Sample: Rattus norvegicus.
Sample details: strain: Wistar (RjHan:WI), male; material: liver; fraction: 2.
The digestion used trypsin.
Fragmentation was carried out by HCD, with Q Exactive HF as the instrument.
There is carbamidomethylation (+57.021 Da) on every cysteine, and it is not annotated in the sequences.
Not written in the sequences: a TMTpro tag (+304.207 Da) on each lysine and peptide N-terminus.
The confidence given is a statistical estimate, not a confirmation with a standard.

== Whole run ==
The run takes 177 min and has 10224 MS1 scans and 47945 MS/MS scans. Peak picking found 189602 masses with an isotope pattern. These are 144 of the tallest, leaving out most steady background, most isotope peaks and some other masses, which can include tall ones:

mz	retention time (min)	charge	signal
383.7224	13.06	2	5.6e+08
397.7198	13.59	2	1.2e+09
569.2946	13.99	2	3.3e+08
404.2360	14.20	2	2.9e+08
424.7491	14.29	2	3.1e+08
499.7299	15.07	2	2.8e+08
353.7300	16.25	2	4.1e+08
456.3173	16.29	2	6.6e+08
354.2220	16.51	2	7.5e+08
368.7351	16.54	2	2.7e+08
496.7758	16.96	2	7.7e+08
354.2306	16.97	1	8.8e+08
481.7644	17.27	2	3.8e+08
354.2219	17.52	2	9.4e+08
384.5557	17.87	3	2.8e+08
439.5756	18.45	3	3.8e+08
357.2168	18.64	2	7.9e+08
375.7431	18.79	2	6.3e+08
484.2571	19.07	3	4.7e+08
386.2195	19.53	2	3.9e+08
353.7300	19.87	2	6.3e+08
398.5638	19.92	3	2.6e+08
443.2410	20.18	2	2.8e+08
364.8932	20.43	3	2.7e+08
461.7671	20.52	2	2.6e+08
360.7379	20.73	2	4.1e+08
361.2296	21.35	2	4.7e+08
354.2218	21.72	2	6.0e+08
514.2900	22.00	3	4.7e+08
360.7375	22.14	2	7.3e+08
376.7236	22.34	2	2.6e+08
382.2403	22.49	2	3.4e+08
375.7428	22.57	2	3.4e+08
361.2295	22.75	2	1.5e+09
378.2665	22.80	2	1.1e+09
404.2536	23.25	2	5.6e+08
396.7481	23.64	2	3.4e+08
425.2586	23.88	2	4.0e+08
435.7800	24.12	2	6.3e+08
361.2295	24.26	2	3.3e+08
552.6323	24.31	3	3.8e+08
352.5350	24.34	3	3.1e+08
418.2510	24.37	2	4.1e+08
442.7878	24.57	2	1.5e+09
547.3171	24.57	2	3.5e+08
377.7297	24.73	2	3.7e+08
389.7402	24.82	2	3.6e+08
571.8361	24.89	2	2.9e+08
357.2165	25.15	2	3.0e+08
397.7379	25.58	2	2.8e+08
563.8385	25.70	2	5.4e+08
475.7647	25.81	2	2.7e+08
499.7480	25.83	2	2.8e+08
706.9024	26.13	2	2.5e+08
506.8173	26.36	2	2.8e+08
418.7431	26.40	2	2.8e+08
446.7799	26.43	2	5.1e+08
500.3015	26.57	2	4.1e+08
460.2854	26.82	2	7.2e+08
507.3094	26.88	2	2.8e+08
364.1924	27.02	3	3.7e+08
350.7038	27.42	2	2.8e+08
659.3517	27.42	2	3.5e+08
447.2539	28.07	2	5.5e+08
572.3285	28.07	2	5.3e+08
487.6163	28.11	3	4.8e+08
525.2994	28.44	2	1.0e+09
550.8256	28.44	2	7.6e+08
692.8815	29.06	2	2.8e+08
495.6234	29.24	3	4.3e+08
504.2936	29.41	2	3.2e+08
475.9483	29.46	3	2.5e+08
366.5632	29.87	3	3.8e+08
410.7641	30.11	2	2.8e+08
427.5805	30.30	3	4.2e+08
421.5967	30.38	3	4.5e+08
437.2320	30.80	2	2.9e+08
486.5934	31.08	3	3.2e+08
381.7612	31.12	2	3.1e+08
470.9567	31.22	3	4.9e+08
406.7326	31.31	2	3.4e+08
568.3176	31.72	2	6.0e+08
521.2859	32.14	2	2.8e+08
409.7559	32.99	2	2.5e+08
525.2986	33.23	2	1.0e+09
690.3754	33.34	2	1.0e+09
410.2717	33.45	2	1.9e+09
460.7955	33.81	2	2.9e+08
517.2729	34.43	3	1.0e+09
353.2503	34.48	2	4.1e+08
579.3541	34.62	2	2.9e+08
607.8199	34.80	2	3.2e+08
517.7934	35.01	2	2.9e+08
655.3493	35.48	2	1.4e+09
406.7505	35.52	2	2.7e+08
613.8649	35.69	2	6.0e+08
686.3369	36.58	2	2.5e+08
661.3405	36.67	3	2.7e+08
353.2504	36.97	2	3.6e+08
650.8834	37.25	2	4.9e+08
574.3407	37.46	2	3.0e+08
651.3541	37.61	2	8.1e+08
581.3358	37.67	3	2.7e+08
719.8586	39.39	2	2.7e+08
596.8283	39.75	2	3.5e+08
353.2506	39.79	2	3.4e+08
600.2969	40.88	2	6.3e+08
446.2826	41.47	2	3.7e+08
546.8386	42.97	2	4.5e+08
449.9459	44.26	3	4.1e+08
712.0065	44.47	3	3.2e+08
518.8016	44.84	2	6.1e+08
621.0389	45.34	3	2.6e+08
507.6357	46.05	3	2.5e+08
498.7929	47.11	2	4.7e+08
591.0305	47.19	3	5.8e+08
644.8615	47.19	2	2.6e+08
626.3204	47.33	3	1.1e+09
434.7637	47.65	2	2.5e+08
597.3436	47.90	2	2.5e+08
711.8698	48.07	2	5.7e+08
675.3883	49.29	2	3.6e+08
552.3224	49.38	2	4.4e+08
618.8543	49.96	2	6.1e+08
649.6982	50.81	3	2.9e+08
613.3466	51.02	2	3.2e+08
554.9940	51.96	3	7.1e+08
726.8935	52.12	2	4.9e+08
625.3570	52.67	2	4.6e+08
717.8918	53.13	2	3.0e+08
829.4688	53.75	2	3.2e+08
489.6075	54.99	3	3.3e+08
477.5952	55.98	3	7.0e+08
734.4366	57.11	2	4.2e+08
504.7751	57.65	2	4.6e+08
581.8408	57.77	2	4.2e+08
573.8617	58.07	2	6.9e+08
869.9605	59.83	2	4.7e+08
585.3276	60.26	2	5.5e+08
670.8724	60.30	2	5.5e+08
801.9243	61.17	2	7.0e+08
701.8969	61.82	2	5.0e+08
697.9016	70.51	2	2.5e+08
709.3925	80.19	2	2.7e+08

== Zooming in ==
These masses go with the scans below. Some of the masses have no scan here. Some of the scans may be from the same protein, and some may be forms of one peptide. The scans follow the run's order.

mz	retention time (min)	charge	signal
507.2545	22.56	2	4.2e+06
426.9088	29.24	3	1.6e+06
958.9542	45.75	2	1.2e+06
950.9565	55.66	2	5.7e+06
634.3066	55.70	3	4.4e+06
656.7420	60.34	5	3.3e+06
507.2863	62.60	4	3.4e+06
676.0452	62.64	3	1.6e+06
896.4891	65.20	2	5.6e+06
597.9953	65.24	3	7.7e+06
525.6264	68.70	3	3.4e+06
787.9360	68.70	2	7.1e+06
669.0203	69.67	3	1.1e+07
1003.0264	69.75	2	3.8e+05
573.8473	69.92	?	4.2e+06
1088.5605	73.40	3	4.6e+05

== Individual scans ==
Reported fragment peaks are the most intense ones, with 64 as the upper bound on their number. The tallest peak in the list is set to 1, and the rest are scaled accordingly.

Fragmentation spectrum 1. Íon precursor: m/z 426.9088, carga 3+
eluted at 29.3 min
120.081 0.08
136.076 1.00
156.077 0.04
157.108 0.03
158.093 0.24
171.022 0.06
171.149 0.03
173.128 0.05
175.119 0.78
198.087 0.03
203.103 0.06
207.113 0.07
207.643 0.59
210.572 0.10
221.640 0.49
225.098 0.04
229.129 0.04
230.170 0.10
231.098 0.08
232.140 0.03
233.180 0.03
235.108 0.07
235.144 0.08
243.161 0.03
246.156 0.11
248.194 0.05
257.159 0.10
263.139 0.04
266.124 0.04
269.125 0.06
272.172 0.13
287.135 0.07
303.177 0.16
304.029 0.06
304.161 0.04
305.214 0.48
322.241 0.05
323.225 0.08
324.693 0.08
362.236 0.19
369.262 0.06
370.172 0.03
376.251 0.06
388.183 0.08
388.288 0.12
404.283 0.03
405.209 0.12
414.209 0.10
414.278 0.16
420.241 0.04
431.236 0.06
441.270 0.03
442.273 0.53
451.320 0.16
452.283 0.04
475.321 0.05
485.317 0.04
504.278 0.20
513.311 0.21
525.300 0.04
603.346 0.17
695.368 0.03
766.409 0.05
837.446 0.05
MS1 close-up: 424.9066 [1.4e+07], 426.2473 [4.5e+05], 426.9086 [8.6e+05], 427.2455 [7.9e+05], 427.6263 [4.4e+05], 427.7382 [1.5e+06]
Likeliest peptide: HAYVVTER
Confidence in the match: 0.99
Assigned peaks: 136.076 is Imm-Y; 157.108 is y1-H2O; 158.093 is y1-NH3; 175.119 is y1; 203.103 is int(TE-CO); 207.113 is int(AY-CO); 221.640 is b1²⁺; 231.098 is int(TE); 235.108 is int(AY); 235.144 is int(YV-CO); 257.159 is b2²⁺; 263.139 is int(YV); 287.135 is y2-NH3; 304.161 is y2; 305.214 is cleaved tag; 388.183 is y3-NH3; 405.209 is y3; 414.278 is a1; 442.273 is b1; 485.317 is a2; 504.278 is y4; 513.311 is b2; 603.346 is y5; 766.409 is y6; 837.446 is y7

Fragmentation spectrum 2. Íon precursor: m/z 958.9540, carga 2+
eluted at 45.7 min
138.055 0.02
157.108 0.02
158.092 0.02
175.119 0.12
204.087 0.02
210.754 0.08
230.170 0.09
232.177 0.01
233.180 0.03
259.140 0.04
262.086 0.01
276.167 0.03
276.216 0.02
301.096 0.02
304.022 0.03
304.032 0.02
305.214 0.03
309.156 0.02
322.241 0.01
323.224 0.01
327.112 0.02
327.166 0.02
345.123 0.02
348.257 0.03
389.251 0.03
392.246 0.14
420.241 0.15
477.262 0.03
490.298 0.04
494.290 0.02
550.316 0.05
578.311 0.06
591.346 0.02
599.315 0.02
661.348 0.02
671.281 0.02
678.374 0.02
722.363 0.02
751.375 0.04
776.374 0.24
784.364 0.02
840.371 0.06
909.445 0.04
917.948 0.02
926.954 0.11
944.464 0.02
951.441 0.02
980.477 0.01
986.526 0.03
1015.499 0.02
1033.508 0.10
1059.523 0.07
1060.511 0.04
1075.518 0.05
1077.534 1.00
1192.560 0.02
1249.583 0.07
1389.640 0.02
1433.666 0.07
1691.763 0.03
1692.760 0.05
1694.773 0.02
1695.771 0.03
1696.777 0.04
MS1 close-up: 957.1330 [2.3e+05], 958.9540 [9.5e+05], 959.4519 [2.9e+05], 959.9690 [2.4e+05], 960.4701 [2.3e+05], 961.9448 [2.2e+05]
Likeliest peptide: DGTM[Oxidation]DPAGTCTTLTR
Confidence in the match: 0.99
Assigned peaks: 157.108 is y1-H2O; 158.092 is y1-NH3; 175.119 is y1; 259.140 is y2-NH3; 262.086 is int(TC); 276.167 is y2; 305.214 is cleaved tag; 327.166 is int(PAGT); 389.251 is y3; 392.246 is a1; 420.241 is b1; 477.262 is b2; 490.298 is y4; 550.316 is a3; 578.311 is b3; 591.346 is y5; 661.348 is b4-CH4SO; 751.375 is y6; 776.374 is b5-CH4SO; 840.371 is b5; 909.445 is y8; 926.954 is precursor-CH4SO²⁺; 944.464 is b7-CH4SO; 980.477 is y9; 1059.523 is y10-H2O; 1060.511 is y10-NH3; 1077.534 is y10; 1192.560 is y11; 1433.666 is y14-CH4SO

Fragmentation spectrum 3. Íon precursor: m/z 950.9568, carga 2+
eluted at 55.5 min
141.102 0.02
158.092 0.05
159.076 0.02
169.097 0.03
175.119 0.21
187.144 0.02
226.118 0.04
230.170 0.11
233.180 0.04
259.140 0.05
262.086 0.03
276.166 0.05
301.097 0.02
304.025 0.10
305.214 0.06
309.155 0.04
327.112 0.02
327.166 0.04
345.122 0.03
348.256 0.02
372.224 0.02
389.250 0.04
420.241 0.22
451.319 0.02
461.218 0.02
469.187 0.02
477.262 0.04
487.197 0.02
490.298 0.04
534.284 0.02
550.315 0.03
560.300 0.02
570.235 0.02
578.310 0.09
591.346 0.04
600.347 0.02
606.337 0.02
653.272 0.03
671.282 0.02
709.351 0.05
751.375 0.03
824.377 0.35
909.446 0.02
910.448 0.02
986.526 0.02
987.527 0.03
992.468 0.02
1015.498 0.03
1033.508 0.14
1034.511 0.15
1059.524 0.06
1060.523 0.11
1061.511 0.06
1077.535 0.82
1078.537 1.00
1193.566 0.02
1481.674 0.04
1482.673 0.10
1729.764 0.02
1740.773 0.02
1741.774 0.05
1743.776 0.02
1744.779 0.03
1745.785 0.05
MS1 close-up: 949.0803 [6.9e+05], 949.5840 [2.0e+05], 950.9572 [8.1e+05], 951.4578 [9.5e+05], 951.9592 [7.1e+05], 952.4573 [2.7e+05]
Compared with scan 2, the neutral mass is about 15.99 Da lighter. Shared peaks include scan 2's y1, y2, y3, y4, y5, y6, y8 and y10. Moved by the same mass: that scan's b5 to 824.377.
Likeliest peptide: DGTMDPAGTCTTLTR
Confidence in the match: 0.99
Assigned peaks: 141.102 is int(PA-CO); 158.092 is y1-NH3; 159.076 is int(GT); 169.097 is int(PA); 175.119 is y1; 226.118 is int(PAG); 259.140 is y2-NH3; 262.086 is int(TC); 276.166 is y2; 305.214 is cleaved tag; 327.166 is int(PAGT); 372.224 is y3-NH3; 389.250 is y3; 420.241 is b1; 477.262 is b2; 487.197 is int(PAGTC); 490.298 is y4; 550.315 is a3; 560.300 is b3-H2O; 578.310 is b3; 591.346 is y5; 709.351 is b4; 751.375 is y6; 824.377 is b5; 909.446 is y8; 910.448 is y8 M+1; 992.468 is b7; 1059.524 is y10-H2O; 1077.535 is y10; 1078.537 is y10 M+1; 1481.674 is y14

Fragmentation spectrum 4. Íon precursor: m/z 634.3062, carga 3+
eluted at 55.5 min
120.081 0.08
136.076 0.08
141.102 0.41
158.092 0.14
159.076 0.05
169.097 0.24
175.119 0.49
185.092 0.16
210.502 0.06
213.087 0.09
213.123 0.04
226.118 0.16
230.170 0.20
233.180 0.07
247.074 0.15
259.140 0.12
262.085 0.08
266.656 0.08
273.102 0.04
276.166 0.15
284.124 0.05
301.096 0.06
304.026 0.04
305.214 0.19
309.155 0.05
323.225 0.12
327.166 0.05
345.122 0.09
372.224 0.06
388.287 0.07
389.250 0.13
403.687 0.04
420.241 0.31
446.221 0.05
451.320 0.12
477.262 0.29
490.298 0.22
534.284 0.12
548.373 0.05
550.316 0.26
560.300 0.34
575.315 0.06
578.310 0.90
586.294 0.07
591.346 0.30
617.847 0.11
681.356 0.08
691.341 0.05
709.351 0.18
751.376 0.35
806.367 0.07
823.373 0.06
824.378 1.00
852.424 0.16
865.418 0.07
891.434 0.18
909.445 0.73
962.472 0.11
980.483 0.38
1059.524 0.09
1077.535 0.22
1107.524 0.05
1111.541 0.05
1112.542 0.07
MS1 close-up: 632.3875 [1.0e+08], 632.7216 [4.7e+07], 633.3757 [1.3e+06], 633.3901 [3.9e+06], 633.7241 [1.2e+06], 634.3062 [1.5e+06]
The same neutral mass as scan 3, at another charge and at about the same time. Recurring here: scan 3's y1, y2, y3, y4, y5, y6, y8 and y10.
Likeliest peptide: DGTMDPAGTCTTLTR
Confidence in the match: 0.99
Assigned peaks: 141.102 is int(PA-CO); 158.092 is y1-NH3; 159.076 is int(GT); 169.097 is int(PA); 175.119 is y1; 185.092 is int(DP-CO); 213.087 is int(DP); 226.118 is int(PAG); 247.074 is int(MD); 259.140 is y2-NH3; 262.085 is int(TC); 276.166 is y2; 284.124 is int(DPA); 305.214 is cleaved tag; 327.166 is int(PAGT); 372.224 is y3-NH3; 389.250 is y3; 420.241 is b1; 446.221 is y8-H2O²⁺; 477.262 is b2; 490.298 is y4; 550.316 is a3; 560.300 is b3-H2O; 578.310 is b3; 591.346 is y5; 681.356 is a4; 691.341 is b4-H2O; 709.351 is b4; 751.376 is y6; 806.367 is b5-H2O; 824.378 is b5; 852.424 is y7; 891.434 is y8-H2O; 909.445 is y8; 962.472 is y9-H2O; 980.483 is y9; 1059.524 is y10-H2O; 1077.535 is y10

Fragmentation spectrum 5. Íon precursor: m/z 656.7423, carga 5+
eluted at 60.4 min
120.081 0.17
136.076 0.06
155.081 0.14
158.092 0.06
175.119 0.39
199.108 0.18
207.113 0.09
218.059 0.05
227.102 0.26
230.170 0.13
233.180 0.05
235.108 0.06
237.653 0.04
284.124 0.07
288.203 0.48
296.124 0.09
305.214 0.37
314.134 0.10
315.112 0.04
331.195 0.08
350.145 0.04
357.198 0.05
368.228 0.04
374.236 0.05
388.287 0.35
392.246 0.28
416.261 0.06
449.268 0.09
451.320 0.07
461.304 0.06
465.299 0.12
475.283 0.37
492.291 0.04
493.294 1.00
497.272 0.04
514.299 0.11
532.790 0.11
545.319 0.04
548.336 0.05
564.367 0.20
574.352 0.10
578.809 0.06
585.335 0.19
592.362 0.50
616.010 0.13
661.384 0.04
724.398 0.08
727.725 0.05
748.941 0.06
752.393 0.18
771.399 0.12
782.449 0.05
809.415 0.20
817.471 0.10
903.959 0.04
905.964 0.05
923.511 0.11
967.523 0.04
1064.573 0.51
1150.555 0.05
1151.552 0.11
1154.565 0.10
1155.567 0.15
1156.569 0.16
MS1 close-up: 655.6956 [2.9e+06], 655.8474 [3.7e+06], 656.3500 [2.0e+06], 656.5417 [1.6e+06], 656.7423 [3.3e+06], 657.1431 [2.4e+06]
Likeliest peptide: STVCGPESFTPDHKPLM[Oxidation]GEAPELR
Confidence in the match: 0.90
Assigned peaks: 120.081 is Imm-F; 155.081 is int(GP); 158.092 is y1-NH3; 175.119 is y1; 199.108 is int(TP); 207.113 is int(SF-CO); 218.059 is int(CG); 227.102 is int(PE); 235.108 is int(SF); 284.124 is int(GPE); 288.203 is y2; 296.124 is int(PES-H2O); 305.214 is cleaved tag; 314.134 is int(PES); 315.112 is int(CGP); 350.145 is int(PDH); 392.246 is b1; 465.299 is a2; 475.283 is b2-H2O; 493.294 is b2; 497.272 is y4-NH3; 514.299 is y4; 564.367 is a3; 574.352 is b3-H2O; 585.335 is y5; 592.362 is b3; 724.398 is a4; 752.393 is b4; 771.399 is y7; 782.449 is int(PDHK); 809.415 is b5; 967.523 is y9-CH4SO; 1064.573 is y10-CH4SO

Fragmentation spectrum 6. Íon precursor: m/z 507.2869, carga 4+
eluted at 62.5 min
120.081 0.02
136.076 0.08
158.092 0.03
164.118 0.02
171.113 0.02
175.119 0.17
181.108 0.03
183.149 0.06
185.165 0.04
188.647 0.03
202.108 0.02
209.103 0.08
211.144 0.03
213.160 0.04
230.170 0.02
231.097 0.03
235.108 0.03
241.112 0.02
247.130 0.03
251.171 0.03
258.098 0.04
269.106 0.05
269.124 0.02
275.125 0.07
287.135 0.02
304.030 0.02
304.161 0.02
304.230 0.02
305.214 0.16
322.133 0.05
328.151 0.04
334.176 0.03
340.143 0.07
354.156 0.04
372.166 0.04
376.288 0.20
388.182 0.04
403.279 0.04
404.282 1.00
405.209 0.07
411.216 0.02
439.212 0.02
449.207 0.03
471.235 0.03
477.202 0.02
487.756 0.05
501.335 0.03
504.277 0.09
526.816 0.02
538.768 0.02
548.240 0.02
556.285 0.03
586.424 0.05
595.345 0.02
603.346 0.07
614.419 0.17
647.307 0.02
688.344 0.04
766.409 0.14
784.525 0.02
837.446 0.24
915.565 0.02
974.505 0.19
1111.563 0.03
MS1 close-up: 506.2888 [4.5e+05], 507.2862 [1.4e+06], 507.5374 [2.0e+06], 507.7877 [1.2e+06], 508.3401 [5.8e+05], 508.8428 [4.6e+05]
Against scan 1, this peptide measures about 747.41 Da heavier. Shared peaks include scan 1's y1, y2, y3, y4, y5, y6 and y7. Moved by the same mass, divided by the ion's charge: scan 1's b1²⁺ to 595.345 (b8²⁺ here).
Likeliest peptide: VPLVAMHHAYVVTER
Confidence in the match: 0.99
Assigned peaks: 136.076 is Imm-Y; 158.092 is y1-NH3; 171.113 is int(VA); 175.119 is y1; 181.108 is int(HA-CO); 183.149 is int(PL-CO); 185.165 is int(LV-CO); 209.103 is int(HA); 211.144 is int(PL); 213.160 is int(LV); 231.097 is int(TE); 235.108 is int(AY); 241.112 is int(MH-CO); 247.130 is int(HH-CO); 269.106 is int(MH); 275.125 is int(HH); 287.135 is y2-NH3; 304.161 is y2; 305.214 is cleaved tag; 334.176 is int(AYV); 340.143 is int(AMH); 372.166 is int(HAY); 376.288 is a1; 388.182 is y3-NH3; 404.282 is b1; 405.209 is y3; 439.212 is int(VAMH); 471.235 is int(HAYV); 477.202 is int(AMHH); 487.756 is y8²⁺; 501.335 is b2; 504.277 is y4; 526.816 is b7²⁺; 556.285 is y9²⁺; 586.424 is a3; 595.345 is b8²⁺; 603.346 is y5; 614.419 is b3; 766.409 is y6; 784.525 is b5; 837.446 is y7; 915.565 is b6; 974.505 is y8; 1111.563 is y9

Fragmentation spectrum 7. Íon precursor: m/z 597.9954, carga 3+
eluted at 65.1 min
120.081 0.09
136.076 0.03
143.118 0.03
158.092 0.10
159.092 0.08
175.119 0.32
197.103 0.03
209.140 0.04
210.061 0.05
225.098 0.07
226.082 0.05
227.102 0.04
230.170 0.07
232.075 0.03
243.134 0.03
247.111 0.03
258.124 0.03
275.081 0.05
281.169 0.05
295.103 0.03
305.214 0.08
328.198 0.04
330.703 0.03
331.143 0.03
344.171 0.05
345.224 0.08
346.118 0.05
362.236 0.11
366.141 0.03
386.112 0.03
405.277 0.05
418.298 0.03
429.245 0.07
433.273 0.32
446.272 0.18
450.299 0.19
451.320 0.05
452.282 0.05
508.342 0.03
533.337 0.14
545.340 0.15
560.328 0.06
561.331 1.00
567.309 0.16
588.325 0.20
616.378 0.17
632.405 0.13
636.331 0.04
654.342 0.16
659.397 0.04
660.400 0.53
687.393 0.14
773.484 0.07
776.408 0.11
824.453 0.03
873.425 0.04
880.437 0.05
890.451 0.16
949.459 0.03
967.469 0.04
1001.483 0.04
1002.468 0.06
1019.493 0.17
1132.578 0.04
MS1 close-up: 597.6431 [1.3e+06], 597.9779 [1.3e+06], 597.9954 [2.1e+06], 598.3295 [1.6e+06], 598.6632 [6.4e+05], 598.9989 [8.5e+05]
Likeliest peptide: GAQVIENCAVTGIR
Confidence in the match: 0.99
Assigned peaks: 158.092 is y1-NH3; 175.119 is y1; 232.075 is int(CA); 243.134 is int(IE); 275.081 is int(NC); 305.214 is cleaved tag; 328.198 is y3-NH3; 331.143 is int(CAV); 345.224 is y3; 346.118 is int(NCA); 362.236 is b1; 405.277 is a2; 429.245 is y4-NH3; 433.273 is b2; 446.272 is y4; 533.337 is a3; 545.340 is y5; 561.331 is b3; 616.378 is y6; 632.405 is a4; 660.400 is b4; 773.484 is b5; 776.408 is y7; 873.425 is y8-NH3; 890.451 is y8; 1001.483 is y9-H2O; 1002.468 is y9-NH3; 1019.493 is y9; 1132.578 is y10
Probably co-isolated: FDSPESHVGVAWR, charge 3, m/z 597.64; its peaks: 567.309 is b2; 588.325 is y5; 654.342 is b3; 687.393 is y6; 824.453 is y7; 880.437 is b5; 967.469 is b6

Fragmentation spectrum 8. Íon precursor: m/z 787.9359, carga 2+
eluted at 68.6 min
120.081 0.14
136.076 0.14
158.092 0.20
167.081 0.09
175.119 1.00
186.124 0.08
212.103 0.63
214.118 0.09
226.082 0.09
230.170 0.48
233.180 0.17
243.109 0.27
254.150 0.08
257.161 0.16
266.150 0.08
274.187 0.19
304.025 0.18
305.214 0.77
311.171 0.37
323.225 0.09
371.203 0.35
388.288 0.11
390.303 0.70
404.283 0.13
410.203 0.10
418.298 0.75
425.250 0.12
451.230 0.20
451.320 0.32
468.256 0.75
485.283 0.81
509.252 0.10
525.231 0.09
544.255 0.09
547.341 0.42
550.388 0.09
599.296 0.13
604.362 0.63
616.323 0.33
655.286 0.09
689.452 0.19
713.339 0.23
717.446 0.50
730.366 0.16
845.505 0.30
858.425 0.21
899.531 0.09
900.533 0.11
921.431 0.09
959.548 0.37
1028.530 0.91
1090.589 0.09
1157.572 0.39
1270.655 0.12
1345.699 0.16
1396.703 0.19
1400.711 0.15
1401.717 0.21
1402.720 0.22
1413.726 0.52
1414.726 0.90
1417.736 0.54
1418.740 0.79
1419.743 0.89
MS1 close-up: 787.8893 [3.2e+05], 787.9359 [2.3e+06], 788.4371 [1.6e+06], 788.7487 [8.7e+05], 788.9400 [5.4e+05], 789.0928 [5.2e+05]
Likeliest peptide: IEGIQNMPNVR
Confidence in the match: 0.99
Assigned peaks: 158.092 is y1-NH3; 175.119 is y1; 186.124 is int(NV-CO); 212.103 is int(PN); 214.118 is int(NV); 243.109 is int(QN); 257.161 is y2-NH3; 274.187 is y2; 305.214 is cleaved tag; 311.171 is int(PNV); 371.203 is y3-NH3; 390.303 is a1; 418.298 is b1; 468.256 is y4-NH3; 485.283 is y4; 547.341 is b2; 599.296 is y5-NH3; 604.362 is b3; 616.323 is y5; 689.452 is a4; 713.339 is y6-NH3; 717.446 is b4; 730.366 is y6; 845.505 is b5; 858.425 is y7; 959.548 is b6; 1028.530 is y9; 1090.589 is b7; 1157.572 is y10

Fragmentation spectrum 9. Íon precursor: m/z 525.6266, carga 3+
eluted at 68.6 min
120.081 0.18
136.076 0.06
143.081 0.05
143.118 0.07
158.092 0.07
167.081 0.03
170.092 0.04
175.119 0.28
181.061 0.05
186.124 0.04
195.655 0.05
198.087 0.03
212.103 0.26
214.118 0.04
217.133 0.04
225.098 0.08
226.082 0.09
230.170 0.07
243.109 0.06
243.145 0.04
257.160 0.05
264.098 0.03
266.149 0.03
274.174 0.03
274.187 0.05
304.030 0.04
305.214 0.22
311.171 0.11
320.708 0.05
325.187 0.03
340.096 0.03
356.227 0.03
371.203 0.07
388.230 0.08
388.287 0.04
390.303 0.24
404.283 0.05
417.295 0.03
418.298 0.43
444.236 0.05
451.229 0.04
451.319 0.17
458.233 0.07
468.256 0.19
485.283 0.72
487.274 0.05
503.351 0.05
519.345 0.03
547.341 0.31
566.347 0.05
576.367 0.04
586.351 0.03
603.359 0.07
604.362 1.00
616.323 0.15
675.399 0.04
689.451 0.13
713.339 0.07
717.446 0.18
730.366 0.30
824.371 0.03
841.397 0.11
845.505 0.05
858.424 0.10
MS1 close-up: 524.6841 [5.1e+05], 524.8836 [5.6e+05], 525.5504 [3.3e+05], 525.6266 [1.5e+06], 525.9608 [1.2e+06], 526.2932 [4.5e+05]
The same neutral mass as scan 8, in a different charge state and at about the same time. Recurring here: scan 8's b4, b5, y1, y2, y4, y5, y6 and y7.
Likeliest peptide: IEGIQNMPNVR
Confidence in the match: 0.99
Assigned peaks: 158.092 is y1-NH3; 175.119 is y1; 186.124 is int(NV-CO); 212.103 is int(PN); 214.118 is int(NV); 243.109 is int(QN); 243.145 is y4²⁺; 257.160 is y2-NH3; 274.187 is y2; 305.214 is cleaved tag; 311.171 is int(PNV); 371.203 is y3-NH3; 388.230 is y3; 390.303 is a1; 418.298 is b1; 468.256 is y4-NH3; 485.283 is y4; 519.345 is a2; 547.341 is b2; 576.367 is a3; 586.351 is b3-H2O; 604.362 is b3; 616.323 is y5; 689.451 is a4; 713.339 is y6-NH3; 717.446 is b4; 730.366 is y6; 841.397 is y7-NH3; 845.505 is b5; 858.424 is y7

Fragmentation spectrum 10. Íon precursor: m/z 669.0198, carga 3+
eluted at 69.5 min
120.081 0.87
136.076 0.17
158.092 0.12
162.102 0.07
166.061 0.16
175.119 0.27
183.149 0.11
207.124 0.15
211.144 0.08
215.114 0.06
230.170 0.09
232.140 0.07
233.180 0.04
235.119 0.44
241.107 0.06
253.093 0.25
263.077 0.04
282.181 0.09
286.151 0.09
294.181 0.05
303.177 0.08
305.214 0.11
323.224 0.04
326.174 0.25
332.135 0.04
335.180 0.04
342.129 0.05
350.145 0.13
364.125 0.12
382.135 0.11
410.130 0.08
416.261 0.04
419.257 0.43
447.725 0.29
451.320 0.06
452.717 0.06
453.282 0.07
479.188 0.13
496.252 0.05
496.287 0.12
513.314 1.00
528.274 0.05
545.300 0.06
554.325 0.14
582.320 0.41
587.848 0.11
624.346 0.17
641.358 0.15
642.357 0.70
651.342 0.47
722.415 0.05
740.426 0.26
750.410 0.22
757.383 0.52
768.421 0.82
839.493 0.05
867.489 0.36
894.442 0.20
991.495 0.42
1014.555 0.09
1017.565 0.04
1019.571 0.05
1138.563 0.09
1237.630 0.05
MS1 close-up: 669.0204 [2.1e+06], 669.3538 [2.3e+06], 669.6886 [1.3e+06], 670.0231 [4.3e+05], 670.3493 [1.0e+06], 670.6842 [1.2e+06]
Likeliest peptide: NYSVVFPHDEPLAGR
Confidence in the match: 0.99
Assigned peaks: 120.081 is Imm-F; 136.076 is Imm-Y; 158.092 is y1-NH3; 175.119 is y1; 183.149 is int(PL-CO); 207.124 is int(PH-CO); 211.144 is int(PL); 215.114 is y2-NH3; 232.140 is y2; 235.119 is int(PH); 253.093 is int(HD); 282.181 is int(PLA); 286.151 is y3-NH3; 303.177 is y3; 305.214 is cleaved tag; 342.129 is int(DEP); 350.145 is int(PHD); 364.125 is int(HDE-H2O); 382.135 is int(HDE); 416.261 is y4; 419.257 is b1; 447.725 is y8²⁺; 479.188 is int(PHDE); 496.252 is y9²⁺; 496.287 is y5-NH3; 513.314 is y5; 554.325 is a2; 582.320 is b2; 624.346 is y6-H2O; 641.358 is a3; 642.357 is y6; 651.342 is b3-H2O; 740.426 is a4; 750.410 is b4-H2O; 757.383 is y7; 768.421 is b4; 839.493 is a5; 867.489 is b5; 894.442 is y8; 991.495 is y9; 1014.555 is b6; 1138.563 is y10; 1237.630 is y11

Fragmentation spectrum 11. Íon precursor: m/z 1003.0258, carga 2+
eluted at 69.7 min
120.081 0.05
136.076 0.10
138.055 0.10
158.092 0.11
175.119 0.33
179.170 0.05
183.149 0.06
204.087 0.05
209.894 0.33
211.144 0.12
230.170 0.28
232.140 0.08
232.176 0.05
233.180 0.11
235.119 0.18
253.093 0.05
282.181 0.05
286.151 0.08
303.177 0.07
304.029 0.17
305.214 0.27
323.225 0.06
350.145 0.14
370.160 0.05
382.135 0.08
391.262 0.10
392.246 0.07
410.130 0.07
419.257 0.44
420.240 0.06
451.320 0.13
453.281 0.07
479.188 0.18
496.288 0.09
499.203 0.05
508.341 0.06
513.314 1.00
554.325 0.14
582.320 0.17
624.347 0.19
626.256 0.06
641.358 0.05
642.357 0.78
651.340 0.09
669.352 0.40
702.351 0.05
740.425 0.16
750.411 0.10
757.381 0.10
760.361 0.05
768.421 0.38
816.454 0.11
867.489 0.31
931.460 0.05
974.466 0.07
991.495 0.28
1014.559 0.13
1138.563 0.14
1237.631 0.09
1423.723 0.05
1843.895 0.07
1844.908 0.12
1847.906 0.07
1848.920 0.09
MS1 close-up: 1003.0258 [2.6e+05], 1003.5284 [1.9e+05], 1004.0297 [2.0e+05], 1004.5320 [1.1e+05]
The same neutral mass as scan 10, in a different charge state and at about the same time. The peaks in common include scan 10's y2, y3, y5, y6, y7, y9, y10 and y11.
Likeliest peptide: NYSVVFPHDEPLAGR
Confidence in the match: 0.99
Assigned peaks: 120.081 is Imm-F; 136.076 is Imm-Y; 158.092 is y1-NH3; 175.119 is y1; 183.149 is int(PL-CO); 211.144 is int(PL); 232.140 is y2; 235.119 is int(PH); 253.093 is int(HD); 282.181 is int(PLA); 286.151 is y3-NH3; 303.177 is y3; 305.214 is cleaved tag; 350.145 is int(PHD); 382.135 is int(HDE); 391.262 is a1; 419.257 is b1; 479.188 is int(PHDE); 496.288 is y5-NH3; 513.314 is y5; 554.325 is a2; 582.320 is b2; 624.347 is y6-H2O; 641.358 is a3; 642.357 is y6; 651.340 is b3-H2O; 669.352 is b3; 740.425 is a4; 750.411 is b4-H2O; 757.381 is y7; 768.421 is b4; 867.489 is b5; 974.466 is y9-NH3; 991.495 is y9; 1014.559 is b6; 1138.563 is y10; 1237.631 is y11; 1423.723 is y13

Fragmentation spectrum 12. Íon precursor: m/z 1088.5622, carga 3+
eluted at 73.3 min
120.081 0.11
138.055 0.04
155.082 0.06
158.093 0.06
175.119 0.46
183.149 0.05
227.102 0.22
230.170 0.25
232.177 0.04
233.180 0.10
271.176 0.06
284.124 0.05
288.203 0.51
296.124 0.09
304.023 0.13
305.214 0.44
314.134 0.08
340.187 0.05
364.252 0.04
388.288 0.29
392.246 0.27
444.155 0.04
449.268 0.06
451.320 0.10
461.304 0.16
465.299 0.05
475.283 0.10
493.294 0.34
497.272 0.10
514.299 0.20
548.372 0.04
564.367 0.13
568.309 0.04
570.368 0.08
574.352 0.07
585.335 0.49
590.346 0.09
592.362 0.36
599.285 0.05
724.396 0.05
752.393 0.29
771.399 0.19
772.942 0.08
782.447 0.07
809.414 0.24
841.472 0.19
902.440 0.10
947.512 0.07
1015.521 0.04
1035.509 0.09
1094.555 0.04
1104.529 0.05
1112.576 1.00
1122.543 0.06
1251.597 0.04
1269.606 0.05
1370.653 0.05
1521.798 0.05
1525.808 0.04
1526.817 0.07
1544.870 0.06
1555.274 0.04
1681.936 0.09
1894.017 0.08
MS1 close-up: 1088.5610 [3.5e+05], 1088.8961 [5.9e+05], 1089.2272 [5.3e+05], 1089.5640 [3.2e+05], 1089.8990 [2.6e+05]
Compared with scan 5, this peptide measures about 16.01 Da lighter. Shared peaks include scan 5's b3, b4, b5, y1, y2, y4, y5 and y7.
Likeliest peptide: STVCGPESFTPDHKPLMGEAPELR
Confidence in the match: 0.99
Assigned peaks: 120.081 is Imm-F; 155.082 is int(GP); 158.093 is y1-NH3; 175.119 is y1; 227.102 is int(PE); 271.176 is y2-NH3; 284.124 is int(GPE); 288.203 is y2; 296.124 is int(PES-H2O); 305.214 is cleaved tag; 314.134 is int(PES); 340.187 is int(PEL); 364.252 is a1; 392.246 is b1; 444.155 is int(CGPE); 465.299 is a2; 475.283 is b2-H2O; 493.294 is b2; 497.272 is y4-NH3; 514.299 is y4; 564.367 is a3; 568.309 is y5-NH3; 570.368 is int(HK); 574.352 is b3-H2O; 585.335 is y5; 592.362 is b3; 599.285 is int(PLMGEA); 724.396 is a4; 752.393 is b4; 771.399 is y7; 772.942 is y11²⁺; 782.447 is int(PDHK); 809.414 is b5; 841.472 is y12²⁺; 902.440 is y8; 947.512 is y14²⁺; 1015.521 is y9; 1035.509 is b7; 1104.529 is b8-H2O; 1112.576 is y10; 1122.543 is b8; 1251.597 is b9-H2O; 1269.606 is b9; 1370.653 is b10; 1544.870 is y11; 1681.936 is y12; 1894.017 is y14

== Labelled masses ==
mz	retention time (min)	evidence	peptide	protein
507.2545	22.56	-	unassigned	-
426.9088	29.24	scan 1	HAYVVTER	Sardh
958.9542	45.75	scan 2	DGTM[Oxidation]DPAGTCTTLTR	Sardh
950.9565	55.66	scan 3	DGTMDPAGTCTTLTR	Sardh
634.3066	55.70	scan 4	DGTMDPAGTCTTLTR	Sardh
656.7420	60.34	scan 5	STVCGPESFTPDHKPLM[Oxidation]GEAPELR	Sardh
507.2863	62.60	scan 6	VPLVAMHHAYVVTER	Sardh
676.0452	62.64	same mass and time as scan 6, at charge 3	VPLVAMHHAYVVTER	Sardh
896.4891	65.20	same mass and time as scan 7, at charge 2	GAQVIENCAVTGIR	Sardh
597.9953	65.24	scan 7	GAQVIENCAVTGIR	Sardh
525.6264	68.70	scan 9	IEGIQNMPNVR	Sardh
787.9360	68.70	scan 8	IEGIQNMPNVR	Sardh
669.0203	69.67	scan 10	NYSVVFPHDEPLAGR	Sardh
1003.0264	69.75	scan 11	NYSVVFPHDEPLAGR	Sardh
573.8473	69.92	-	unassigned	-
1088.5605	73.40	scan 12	STVCGPESFTPDHKPLMGEAPELR	Sardh

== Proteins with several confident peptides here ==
- Scans 1, 2, 3, 4, 5, 6, 7, 8, 9, 10, 11 and 12: 7 peptides of Sarcosine dehydrogenase, mitochondrial (Sardh, Q64380). These scans cover residues 209-223, 229-242, 287-312, 379-402 and 468-482 of its 919 residues.